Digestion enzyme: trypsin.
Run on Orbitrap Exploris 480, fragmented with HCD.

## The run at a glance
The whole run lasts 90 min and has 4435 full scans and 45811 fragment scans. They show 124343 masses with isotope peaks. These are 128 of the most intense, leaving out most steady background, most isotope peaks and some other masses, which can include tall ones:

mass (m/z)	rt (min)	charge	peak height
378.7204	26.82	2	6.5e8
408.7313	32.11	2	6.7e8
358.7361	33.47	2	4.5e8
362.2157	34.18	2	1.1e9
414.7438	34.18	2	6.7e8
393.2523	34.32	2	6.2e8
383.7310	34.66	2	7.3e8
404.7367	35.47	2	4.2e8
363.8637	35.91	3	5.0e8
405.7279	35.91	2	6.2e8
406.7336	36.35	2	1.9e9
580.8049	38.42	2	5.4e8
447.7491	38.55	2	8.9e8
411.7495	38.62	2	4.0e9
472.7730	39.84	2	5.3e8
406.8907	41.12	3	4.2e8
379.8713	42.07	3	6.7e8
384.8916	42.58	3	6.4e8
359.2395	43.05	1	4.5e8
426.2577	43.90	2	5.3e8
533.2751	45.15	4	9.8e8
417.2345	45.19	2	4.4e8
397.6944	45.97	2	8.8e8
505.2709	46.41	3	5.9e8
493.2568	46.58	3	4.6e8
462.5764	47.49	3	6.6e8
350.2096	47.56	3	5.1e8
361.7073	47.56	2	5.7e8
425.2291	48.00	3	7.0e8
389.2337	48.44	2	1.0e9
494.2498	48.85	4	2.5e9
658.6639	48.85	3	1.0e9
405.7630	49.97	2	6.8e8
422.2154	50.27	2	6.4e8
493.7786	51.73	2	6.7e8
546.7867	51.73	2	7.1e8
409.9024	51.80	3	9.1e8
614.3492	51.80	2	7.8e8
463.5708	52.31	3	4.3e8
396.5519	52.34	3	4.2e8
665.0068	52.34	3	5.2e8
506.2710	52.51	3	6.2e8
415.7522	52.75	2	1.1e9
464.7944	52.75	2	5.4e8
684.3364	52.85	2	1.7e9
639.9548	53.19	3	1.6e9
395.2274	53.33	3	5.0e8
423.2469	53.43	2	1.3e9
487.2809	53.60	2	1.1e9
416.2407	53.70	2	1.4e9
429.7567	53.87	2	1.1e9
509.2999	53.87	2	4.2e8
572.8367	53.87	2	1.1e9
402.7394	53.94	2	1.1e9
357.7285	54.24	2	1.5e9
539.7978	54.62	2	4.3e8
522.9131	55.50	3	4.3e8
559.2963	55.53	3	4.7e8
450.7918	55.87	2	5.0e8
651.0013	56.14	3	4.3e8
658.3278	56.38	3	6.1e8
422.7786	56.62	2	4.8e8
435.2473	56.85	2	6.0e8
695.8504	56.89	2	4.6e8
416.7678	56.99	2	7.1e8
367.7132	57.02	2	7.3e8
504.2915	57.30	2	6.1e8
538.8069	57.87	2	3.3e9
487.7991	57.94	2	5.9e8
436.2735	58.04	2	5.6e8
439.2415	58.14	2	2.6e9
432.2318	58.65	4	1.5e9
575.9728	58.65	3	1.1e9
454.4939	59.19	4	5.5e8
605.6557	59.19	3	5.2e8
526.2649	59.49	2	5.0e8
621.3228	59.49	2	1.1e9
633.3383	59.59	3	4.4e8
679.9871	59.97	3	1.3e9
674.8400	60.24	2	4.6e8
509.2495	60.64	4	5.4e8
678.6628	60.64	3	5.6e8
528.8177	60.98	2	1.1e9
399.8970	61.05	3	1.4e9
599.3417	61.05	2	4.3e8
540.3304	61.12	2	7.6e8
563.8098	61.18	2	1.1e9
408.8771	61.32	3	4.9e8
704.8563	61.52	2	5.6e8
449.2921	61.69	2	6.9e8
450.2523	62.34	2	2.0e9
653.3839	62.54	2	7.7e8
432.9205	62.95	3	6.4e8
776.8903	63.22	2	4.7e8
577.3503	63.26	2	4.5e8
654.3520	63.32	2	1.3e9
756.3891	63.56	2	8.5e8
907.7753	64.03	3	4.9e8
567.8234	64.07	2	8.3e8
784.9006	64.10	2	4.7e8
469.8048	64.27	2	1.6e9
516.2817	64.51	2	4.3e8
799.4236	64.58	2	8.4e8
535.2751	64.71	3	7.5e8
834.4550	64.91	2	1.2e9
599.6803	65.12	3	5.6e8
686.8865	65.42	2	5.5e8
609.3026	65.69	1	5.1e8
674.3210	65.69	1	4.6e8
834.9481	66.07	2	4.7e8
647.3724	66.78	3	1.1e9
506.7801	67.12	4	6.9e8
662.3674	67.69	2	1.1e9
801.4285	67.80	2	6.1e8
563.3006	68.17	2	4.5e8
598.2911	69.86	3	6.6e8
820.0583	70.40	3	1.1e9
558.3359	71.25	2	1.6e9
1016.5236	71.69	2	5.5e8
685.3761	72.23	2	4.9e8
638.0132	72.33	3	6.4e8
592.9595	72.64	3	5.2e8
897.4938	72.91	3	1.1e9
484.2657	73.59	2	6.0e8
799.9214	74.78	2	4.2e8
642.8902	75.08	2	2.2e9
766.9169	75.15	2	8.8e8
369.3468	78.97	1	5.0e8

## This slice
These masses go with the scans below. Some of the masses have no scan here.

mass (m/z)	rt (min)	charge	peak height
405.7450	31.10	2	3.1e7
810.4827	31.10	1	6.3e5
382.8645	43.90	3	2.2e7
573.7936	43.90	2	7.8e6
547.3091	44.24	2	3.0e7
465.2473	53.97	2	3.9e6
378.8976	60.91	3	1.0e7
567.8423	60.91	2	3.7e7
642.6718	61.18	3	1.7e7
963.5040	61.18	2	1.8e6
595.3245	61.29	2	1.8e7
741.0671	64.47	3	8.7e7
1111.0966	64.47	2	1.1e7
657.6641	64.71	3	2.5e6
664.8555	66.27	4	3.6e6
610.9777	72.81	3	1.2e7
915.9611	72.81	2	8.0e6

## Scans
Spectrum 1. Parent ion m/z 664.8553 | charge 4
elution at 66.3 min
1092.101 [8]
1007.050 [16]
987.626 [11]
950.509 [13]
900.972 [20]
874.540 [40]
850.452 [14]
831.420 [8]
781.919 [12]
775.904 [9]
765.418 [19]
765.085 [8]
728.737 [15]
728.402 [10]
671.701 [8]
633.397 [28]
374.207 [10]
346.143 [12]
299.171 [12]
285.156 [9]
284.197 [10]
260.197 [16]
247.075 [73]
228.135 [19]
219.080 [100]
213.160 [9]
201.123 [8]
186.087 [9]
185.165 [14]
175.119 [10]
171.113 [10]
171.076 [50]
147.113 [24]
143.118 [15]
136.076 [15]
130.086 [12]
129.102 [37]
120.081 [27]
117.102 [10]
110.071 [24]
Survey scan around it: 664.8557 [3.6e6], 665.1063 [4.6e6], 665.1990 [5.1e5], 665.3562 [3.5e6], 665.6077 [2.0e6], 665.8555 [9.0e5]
Peak identities: y1 at 147.11; y2 at 260.20; y5 at 633.40; y8 at 874.54; y9 at 987.63; y14++ at 781.92; y15++ at 850.45; y16++ at 900.97; y17++ at 950.51; y18++ at 1007.05; y18+++ at 671.70; y20++ at 1092.10; y20+++ at 728.40; b2 at 247.08; b3 at 346.14; y1-H2O at 129.10; y1-NH3 at 130.09; a2 at 219.08; internal GI-CO at 143.12; internal GI at 171.11; internal LV-CO at 185.17; internal QG at 186.09; internal VT at 201.12; internal LV at 213.16; internal VQ at 228.14; internal GIL at 284.20; internal VQG at 285.16; internal QGI at 299.17; internal LPY at 374.21; imm(H) at 110.07; imm(Y) at 136.08; y20+++ M+1 at 728.74
Sequence: DMVQGILVTHGHEDHIGALPYLLK
Estimated confidence: 99%
Could also be: nothing close

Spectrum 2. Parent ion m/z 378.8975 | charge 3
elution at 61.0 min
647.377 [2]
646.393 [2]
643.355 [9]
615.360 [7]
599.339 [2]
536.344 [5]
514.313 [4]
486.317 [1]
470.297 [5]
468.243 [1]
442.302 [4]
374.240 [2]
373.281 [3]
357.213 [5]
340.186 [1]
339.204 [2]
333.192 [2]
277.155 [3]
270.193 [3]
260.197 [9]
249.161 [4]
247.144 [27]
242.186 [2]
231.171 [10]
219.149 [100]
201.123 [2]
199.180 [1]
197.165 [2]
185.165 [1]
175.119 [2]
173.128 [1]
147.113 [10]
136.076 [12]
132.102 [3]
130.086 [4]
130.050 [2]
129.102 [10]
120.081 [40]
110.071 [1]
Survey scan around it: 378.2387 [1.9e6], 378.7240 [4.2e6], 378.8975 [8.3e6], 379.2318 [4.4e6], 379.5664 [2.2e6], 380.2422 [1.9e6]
Peak identities: y1 at 147.11; y2 at 260.20; y3 at 373.28; y4 at 536.34; b2 at 242.19; b3 at 357.21; b4 at 470.30; b5 at 599.34; y1-H2O at 129.10; y1-NH3 at 130.09; y5-H2O at 647.38; b3-H2O at 339.20; b3-NH3 at 340.19; a4 at 442.30; imm(Y) at 136.08
Sequence: KLDIEYILK
Estimated confidence: 99%
Could also be: nothing close

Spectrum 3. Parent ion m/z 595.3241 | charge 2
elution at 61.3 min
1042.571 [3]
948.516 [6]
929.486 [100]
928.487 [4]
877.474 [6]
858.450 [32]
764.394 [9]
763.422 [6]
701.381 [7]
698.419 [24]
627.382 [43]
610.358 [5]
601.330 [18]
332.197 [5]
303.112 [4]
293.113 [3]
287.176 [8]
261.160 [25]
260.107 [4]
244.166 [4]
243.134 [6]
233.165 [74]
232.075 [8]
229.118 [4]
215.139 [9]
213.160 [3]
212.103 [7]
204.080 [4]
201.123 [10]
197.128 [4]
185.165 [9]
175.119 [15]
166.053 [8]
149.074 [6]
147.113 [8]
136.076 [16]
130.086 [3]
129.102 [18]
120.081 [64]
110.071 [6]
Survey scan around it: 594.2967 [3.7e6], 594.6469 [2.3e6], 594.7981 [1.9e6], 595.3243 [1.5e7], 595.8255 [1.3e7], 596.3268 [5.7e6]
Peak identities: y1 at 175.12; y5 at 627.38; y6 at 698.42; y7 at 858.45; y8 at 929.49; y9 at 1042.57; b2 at 261.16; b3 at 332.20; y5-NH3 at 610.36; a2 at 233.17; internal AC(cam)-CO at 204.08; internal LE-CO at 215.14; internal AC(cam) at 232.08; internal LE at 243.13; internal AC(cam)A at 303.11; imm(F) at 120.08
Sequence: FIAC(cam)APLLER
Estimated confidence: 95%
Could also be: nothing close

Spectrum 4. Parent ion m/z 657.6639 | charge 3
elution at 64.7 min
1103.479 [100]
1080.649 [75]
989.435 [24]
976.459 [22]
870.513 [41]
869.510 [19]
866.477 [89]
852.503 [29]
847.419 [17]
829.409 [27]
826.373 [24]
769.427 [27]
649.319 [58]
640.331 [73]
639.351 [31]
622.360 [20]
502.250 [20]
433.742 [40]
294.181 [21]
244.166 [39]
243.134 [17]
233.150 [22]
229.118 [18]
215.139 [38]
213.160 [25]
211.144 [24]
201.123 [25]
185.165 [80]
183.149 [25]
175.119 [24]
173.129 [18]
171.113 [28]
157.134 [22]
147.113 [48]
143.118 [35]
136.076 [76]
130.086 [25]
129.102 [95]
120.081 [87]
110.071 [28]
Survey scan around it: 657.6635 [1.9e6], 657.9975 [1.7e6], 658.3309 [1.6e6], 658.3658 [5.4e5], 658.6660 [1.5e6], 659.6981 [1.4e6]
Peak identities: y1 at 147.11; y2 at 294.18; y5 at 622.36; y6 at 769.43; y7 at 866.48; y7++ at 433.74; b5 at 649.32; b7 at 847.42; b8 at 976.46; y1-H2O at 129.10; y1-NH3 at 130.09; b7-H2O at 829.41; imm(F) at 120.08; imm(Y) at 136.08
Sequence: KIDYEPTEEPFNTLFK
Estimated confidence: 99%
Could also be: nothing close

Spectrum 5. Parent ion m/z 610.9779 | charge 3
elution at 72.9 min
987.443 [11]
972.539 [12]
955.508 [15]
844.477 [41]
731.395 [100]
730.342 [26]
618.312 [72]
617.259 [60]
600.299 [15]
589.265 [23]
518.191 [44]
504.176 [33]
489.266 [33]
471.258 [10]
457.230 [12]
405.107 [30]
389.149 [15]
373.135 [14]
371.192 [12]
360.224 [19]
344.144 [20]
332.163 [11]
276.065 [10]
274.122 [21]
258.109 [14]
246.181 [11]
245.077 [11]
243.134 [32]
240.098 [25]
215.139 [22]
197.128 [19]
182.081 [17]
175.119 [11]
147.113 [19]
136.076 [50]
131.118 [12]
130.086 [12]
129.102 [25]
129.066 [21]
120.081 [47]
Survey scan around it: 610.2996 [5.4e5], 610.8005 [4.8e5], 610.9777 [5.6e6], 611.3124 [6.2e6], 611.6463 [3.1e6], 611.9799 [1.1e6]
Peak identities: y1 at 147.11; y2 at 246.18; y3 at 360.22; y4 at 489.27; y5 at 618.31; y6 at 731.40; y7 at 844.48; y8 at 972.54; b2 at 274.12; b3 at 389.15; b4 at 518.19; b5 at 617.26; b6 at 730.34; b8 at 987.44; y1-H2O at 129.10; y1-NH3 at 130.09; y4-H2O at 471.26; y5-H2O at 600.30; y8-NH3 at 955.51; a5 at 589.27; internal IE-CO at 215.14; internal EQ-H2O at 240.10; internal IE at 243.13; internal DE at 245.08; internal EQ at 258.11; internal C(cam)D at 276.07; internal DEV at 344.14; internal IEQ at 371.19; internal EEN at 373.14; internal C(cam)DE at 405.11; internal DEVI at 457.23; internal C(cam)DEV at 504.18
Sequence: LC(cam)DEVIEQLLEENVK
Estimated confidence: 99%
Could also be: nothing close

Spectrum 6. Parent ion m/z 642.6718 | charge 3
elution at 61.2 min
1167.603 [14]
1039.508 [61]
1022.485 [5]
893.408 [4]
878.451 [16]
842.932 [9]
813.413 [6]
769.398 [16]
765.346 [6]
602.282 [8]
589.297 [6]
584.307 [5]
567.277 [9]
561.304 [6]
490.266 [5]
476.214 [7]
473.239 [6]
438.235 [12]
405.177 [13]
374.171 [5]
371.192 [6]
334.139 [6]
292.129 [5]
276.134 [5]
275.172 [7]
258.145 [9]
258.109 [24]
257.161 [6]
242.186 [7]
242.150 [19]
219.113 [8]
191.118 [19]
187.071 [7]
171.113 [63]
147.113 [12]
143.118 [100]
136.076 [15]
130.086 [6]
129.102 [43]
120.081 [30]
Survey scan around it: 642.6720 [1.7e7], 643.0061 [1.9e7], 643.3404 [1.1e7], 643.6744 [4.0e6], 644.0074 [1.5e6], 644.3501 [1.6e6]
Peak identities: y1 at 147.11; y2 at 275.17; y3 at 438.24; y4 at 567.28; y6 at 813.41; y8 at 1039.51; y9 at 1167.60; y9++ at 584.31; y13++ at 769.40; y14++ at 842.93; y15++ at 878.45; b2 at 171.11; b3 at 242.15; y1-H2O at 129.10; y1-NH3 at 130.09; y2-H2O at 257.16; y2-NH3 at 258.15; y8-NH3 at 1022.49; a2 at 143.12; internal GE at 187.07; internal AF-CO at 191.12; internal AF at 219.11; internal LK at 242.19; internal GEA at 258.11; internal AFG at 276.13; internal YQ at 292.13; internal FGE at 334.14; internal GEAL at 371.19; internal PEF at 374.17; internal AFGE at 405.18; internal PEFV at 473.24; internal PEFVE at 602.28; internal PEFVEY at 765.35; imm(F) at 120.08; imm(Y) at 136.08
Sequence: AVAFGEALKPEFVEYQK
Estimated confidence: 99%
Could also be: nothing close

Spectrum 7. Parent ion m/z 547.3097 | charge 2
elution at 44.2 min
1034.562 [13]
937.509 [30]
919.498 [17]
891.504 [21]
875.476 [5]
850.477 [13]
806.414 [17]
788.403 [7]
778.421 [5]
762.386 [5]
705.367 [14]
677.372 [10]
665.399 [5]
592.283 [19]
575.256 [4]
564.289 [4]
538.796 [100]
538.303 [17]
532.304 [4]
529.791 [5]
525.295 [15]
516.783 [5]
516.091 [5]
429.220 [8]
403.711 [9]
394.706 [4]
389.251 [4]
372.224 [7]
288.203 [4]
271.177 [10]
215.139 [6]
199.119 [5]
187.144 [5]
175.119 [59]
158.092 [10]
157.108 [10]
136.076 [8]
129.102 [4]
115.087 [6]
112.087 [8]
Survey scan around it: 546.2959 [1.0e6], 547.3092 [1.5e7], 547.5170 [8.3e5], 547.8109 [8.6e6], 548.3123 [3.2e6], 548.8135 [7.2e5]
Peak identities: y1 at 175.12; y2 at 288.20; y3 at 389.25; y5 at 665.40; y7 at 850.48; y8 at 937.51; b4 at 429.22; b5 at 592.28; b6 at 705.37; b7 at 806.41; b7++ at 403.71; b8 at 919.50; y1-H2O at 157.11; y1-NH3 at 158.09; y2-NH3 at 271.18; y3-NH3 at 372.22; b5-NH3 at 575.26; b7-H2O at 788.40; b7-H2O++ at 394.71; a5 at 564.29; a6 at 677.37; a7 at 778.42; a8 at 891.50; parent-H2O++ at 538.30; parent-NH3++ at 538.80; internal IT-CO at 187.14; internal IT at 215.14; imm(R-NH3) at 112.09; imm(Y) at 136.08
Sequence: RSGQYITLR
Estimated confidence: 99%
Could also be: nothing close

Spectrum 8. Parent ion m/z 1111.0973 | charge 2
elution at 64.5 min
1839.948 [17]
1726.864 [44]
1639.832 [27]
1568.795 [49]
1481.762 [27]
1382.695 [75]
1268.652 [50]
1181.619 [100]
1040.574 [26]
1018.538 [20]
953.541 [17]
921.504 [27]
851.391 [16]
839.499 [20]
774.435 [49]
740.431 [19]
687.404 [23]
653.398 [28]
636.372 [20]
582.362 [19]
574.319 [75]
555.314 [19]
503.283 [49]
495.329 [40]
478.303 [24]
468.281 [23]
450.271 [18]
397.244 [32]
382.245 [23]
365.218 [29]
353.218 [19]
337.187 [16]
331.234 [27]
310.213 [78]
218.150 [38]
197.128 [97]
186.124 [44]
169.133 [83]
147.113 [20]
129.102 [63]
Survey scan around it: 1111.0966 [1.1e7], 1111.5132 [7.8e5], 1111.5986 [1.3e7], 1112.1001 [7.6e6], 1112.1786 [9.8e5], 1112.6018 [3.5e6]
Peak identities: y1 at 147.11; y2 at 218.15; y3 at 331.23; y5 at 503.28; y6 at 574.32; y7 at 687.40; y8 at 774.44; y9 at 921.50; y11 at 1181.62; y12 at 1268.65; y13 at 1382.70; y14 at 1481.76; y15 at 1568.80; y16 at 1639.83; y17 at 1726.86; y18 at 1839.95; y20++ at 1018.54; b2 at 186.12; b4 at 382.25; b5 at 495.33; b6 at 582.36; b7 at 653.40; b8 at 740.43; b9 at 839.50; b10 at 953.54; b11 at 1040.57; y1-H2O at 129.10; b4-NH3 at 365.22; b5-NH3 at 478.30; b7-NH3 at 636.37; internal PV-CO at 169.13; internal PV at 197.13; internal PVL at 310.21; internal PVLS at 397.24; internal PVLSA at 468.28; internal PVLSAS at 555.31
Sequence: GKPVLSASVNSPYFSIAGDIAK
Estimated confidence: 99%
Could also be: nothing close

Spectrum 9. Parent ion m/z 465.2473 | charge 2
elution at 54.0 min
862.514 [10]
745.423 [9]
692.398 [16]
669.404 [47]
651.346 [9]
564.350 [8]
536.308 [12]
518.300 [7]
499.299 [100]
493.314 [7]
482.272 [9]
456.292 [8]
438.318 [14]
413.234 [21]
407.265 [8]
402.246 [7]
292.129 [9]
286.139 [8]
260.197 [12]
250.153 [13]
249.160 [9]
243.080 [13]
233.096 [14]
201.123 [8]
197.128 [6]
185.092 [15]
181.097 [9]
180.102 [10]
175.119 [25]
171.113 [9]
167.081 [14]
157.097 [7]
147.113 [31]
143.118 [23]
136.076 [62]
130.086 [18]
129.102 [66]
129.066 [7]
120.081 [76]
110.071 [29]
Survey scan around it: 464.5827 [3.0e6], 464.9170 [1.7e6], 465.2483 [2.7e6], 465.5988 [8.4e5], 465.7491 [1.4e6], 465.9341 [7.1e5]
Peak identities: y1 at 175.12; y3 at 402.25; y4 at 499.30; y4++ at 250.15; y6 at 669.40; y4-NH3 at 482.27; b2-H2O at 243.08; a2 at 233.10
Sequence: EMGLPLNR
Estimated confidence: 98%
Could also be: nothing close

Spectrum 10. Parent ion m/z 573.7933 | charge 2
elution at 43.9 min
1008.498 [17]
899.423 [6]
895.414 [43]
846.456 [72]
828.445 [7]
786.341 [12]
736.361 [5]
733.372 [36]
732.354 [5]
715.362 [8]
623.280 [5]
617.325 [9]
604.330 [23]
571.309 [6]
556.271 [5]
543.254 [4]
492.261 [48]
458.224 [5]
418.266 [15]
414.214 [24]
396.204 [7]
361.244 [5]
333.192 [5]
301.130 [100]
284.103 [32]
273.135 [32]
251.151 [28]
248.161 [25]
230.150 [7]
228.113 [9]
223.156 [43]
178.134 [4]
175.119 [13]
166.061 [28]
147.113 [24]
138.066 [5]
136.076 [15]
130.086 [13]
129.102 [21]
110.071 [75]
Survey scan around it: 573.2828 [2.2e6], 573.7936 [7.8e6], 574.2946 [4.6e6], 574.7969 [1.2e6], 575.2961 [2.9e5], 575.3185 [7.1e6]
Peak identities: y1 at 147.11; y2 at 248.16; y3 at 361.24; y4 at 418.27; y6 at 604.33; y7 at 733.37; y8 at 846.46; y9++ at 492.26; b2 at 301.13; b3 at 414.21; b4 at 543.25; b7 at 786.34; b8 at 899.42; y1-H2O at 129.10; y1-NH3 at 130.09; y2-H2O at 230.15; y7-H2O at 715.36; y8-H2O at 828.45; b3-H2O at 396.20; a2 at 273.14; internal HL-CO at 223.16; internal HL at 251.15; imm(H) at 110.07; imm(Y) at 136.08
Sequence: YHLEGEGLTK
Estimated confidence: 99%
Could also be: nothing close

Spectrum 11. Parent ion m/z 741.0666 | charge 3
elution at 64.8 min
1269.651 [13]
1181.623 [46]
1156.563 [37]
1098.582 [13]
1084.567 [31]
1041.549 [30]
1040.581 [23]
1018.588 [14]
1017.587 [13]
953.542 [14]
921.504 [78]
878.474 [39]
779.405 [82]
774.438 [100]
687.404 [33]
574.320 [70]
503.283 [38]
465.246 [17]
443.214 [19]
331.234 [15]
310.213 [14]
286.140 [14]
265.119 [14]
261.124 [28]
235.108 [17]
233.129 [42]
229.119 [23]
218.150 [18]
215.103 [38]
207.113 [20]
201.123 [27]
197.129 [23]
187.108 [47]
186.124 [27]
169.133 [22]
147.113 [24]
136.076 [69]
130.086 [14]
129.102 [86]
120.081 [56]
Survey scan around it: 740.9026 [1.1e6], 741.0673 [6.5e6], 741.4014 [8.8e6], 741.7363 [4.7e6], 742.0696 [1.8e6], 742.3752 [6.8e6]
Same neutral mass as scan 8, at another charge and at about the same time. Shared peaks include that scan's y2, y3, y5, y6, y7, y8, y9 and y11.
Peak identities: y1 at 147.11; y2 at 218.15; y3 at 331.23; y5 at 503.28; y6 at 574.32; y7 at 687.40; y8 at 774.44; y9 at 921.50; y10 at 1084.57; y11 at 1181.62; b2 at 186.12; b10 at 953.54; b11 at 1040.58; y1-H2O at 129.10; y1-NH3 at 130.09; y2-NH3 at 201.12; internal PV-CO at 169.13; internal SV at 187.11; internal PV at 197.13; internal FS-CO at 207.11; internal DI at 229.12; internal PY-CO at 233.13; internal FS at 235.11; internal PY at 261.12; internal GDI at 286.14; internal PVL at 310.21; imm(F) at 120.08; imm(Y) at 136.08
Sequence: GKPVLSASVNSPYFSIAGDIAK
Estimated confidence: 99%
Could also be: nothing close

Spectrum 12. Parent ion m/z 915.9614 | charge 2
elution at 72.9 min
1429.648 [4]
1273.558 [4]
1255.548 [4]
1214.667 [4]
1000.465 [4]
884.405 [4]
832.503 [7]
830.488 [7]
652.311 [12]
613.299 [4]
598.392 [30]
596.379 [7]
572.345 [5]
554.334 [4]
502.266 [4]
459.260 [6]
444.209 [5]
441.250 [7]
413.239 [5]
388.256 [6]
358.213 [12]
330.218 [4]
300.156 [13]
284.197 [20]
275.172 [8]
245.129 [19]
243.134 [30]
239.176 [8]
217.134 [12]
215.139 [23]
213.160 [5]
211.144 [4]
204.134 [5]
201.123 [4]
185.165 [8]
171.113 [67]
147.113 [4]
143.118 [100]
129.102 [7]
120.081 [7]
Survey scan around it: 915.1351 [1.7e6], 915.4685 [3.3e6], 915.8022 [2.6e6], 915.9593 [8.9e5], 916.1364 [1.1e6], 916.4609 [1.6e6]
Peak identities: y1 at 147.11; y10 at 1214.67; y1-H2O at 129.10
Sequence: LC(cam)DEVIEQLLEENVK
Estimated confidence: 50%
Could also be: nothing close

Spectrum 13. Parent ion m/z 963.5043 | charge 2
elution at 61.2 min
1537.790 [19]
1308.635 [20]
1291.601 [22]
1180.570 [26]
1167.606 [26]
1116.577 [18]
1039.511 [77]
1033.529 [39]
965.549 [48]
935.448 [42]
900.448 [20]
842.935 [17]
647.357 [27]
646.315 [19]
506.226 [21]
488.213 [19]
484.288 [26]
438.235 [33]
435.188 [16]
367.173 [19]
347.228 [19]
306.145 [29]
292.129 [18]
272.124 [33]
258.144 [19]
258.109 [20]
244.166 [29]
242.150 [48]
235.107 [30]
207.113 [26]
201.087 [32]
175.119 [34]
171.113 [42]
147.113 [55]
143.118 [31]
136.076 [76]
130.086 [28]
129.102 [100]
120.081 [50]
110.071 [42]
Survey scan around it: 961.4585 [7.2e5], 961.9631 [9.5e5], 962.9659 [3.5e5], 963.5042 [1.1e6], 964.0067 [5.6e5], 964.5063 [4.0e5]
The same neutral mass as scan 6, at another charge and at about the same time. The peaks in common include that scan's b2, b3, y1, y3, y8, y9 and y14++.
Peak identities: y1 at 147.11; y3 at 438.24; y8 at 1039.51; y9 at 1167.61; y13 at 1537.79; y14++ at 842.94; b2 at 171.11; b3 at 242.15; b7 at 646.32; y1-H2O at 129.10; y1-NH3 at 130.09; y2-NH3 at 258.14; a2 at 143.12; internal EA at 201.09; internal GEA at 258.11; internal YQ at 292.13; imm(F) at 120.08; imm(Y) at 136.08
Sequence: AVAFGEALKPEFVEYQK
Estimated confidence: 99%
Could also be: nothing close

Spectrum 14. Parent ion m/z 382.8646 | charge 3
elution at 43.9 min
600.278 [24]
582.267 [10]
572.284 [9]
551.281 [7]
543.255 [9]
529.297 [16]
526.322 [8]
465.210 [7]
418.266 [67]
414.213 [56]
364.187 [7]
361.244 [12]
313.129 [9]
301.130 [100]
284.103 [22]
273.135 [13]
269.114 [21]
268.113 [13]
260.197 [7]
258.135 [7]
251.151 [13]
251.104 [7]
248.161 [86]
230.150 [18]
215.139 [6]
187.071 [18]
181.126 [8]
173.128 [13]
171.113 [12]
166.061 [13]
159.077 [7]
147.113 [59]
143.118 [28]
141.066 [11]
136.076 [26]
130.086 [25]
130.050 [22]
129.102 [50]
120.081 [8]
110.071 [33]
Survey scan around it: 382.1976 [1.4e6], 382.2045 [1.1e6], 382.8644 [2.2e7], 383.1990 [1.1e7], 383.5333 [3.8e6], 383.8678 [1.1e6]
The same neutral mass as scan 10, in a different charge state and at about the same time. Recurring here: scan 10's b2, b3, b4, y1, y2, y3 and y4.
Peak identities: y1 at 147.11; y2 at 248.16; y3 at 361.24; y3++ at 181.13; y4 at 418.27; b2 at 301.13; b3 at 414.21; b4 at 543.26; b5 at 600.28; y1-H2O at 129.10; y1-NH3 at 130.09; y2-H2O at 230.15; y5-H2O at 529.30; b5-H2O at 582.27; a2 at 273.14; a5 at 572.28; internal GL-CO at 143.12; internal EG-CO at 159.08; internal GL at 171.11; internal EG at 187.07; internal LT at 215.14; internal HL at 251.15; imm(H) at 110.07; imm(Y) at 136.08
Sequence: YHLEGEGLTK
Estimated confidence: 99%
Could also be: nothing close

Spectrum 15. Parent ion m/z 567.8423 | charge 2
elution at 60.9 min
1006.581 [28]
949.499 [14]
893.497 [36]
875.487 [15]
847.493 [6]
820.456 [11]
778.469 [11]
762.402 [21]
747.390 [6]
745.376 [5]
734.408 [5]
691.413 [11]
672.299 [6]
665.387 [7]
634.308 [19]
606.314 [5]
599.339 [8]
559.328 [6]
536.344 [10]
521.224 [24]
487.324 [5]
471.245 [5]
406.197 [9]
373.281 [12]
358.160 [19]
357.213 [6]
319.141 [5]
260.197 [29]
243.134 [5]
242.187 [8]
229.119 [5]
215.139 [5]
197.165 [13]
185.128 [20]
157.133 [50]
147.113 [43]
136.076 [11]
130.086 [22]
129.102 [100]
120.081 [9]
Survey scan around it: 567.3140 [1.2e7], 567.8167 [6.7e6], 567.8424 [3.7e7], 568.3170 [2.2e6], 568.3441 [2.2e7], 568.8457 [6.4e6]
Same neutral mass as scan 2, at another charge and at about the same time. Shared peaks include scan 2's b2, b3, b5, y1, y2, y3 and y4.
Peak identities: y1 at 147.11; y2 at 260.20; y3 at 373.28; y4 at 536.34; y5 at 665.39; y6 at 778.47; y7 at 893.50; y8 at 1006.58; b2 at 242.19; b3 at 357.21; b5 at 599.34; b6 at 762.40; b7 at 875.49; y1-H2O at 129.10; y1-NH3 at 130.09; b6-NH3 at 745.38; a6 at 734.41; a7 at 847.49; parent-NH3++ at 559.33; internal IE-CO at 215.14; internal LD at 229.12; internal IE at 243.13; internal DIE at 358.16; internal IEY at 406.20; internal LDIE at 471.25; internal DIEY at 521.22; imm(Y) at 136.08
Sequence: KLDIEYILK
Estimated confidence: 99%
Could also be: nothing close
Another precursor seems to contribute: ALEEGFNLIK, 2+, precursor 567.31. Ions: b2 at 185.13; y4 at 487.32; y6 at 691.41; y7 at 820.46; y8 at 949.50

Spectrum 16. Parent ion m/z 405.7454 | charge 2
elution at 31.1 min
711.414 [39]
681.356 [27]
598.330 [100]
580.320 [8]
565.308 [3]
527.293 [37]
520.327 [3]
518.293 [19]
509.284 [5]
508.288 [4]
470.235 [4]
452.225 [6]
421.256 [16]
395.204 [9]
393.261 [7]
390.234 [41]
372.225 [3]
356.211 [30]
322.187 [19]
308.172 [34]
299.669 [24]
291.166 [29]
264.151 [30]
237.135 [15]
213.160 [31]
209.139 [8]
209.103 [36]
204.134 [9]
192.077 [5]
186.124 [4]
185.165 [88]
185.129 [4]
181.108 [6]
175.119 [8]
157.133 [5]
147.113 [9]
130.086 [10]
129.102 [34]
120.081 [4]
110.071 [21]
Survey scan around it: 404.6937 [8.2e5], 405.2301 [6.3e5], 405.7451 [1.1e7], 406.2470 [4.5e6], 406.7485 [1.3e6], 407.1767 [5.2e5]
Peak identities: y1 at 147.11; y2 at 204.13; y3 at 291.17; y4 at 390.23; y5 at 527.29; y5++ at 264.15; y6 at 598.33; y6++ at 299.67; y7 at 711.41; y7++ at 356.21; b2 at 213.16; b4 at 421.26; b5 at 520.33; y1-H2O at 129.10; y1-NH3 at 130.09; y2-H2O at 186.12; y4-H2O at 372.23; y5-H2O at 509.28; y6-H2O at 580.32; a2 at 185.17; a4 at 393.26; internal LA-CO at 157.13; internal AH-CO at 181.11; internal LA at 185.13; internal AH at 209.10; internal HV-CO at 209.14; internal HV at 237.14; internal AHV at 308.17; internal LAH at 322.19; internal AHVS at 395.20; imm(H) at 110.07
Sequence: VLAHVSGK
Estimated confidence: 99%
Could also be: nothing close

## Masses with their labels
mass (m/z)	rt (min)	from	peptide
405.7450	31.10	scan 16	VLAHVSGK
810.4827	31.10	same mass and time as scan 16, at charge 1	VLAHVSGK
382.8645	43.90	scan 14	YHLEGEGLTK
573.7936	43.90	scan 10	YHLEGEGLTK
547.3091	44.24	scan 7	RSGQYITLR
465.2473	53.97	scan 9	EMGLPLNR
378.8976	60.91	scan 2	KLDIEYILK
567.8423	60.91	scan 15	KLDIEYILK
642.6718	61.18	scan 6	AVAFGEALKPEFVEYQK
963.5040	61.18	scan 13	AVAFGEALKPEFVEYQK
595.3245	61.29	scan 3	FIAC(cam)APLLER
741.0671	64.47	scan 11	GKPVLSASVNSPYFSIAGDIAK
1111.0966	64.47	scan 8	GKPVLSASVNSPYFSIAGDIAK
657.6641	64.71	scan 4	KIDYEPTEEPFNTLFK
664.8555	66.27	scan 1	DMVQGILVTHGHEDHIGALPYLLK
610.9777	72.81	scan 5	LC(cam)DEVIEQLLEENVK
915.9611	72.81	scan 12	LC(cam)DEVIEQLLEENVK (uncertain)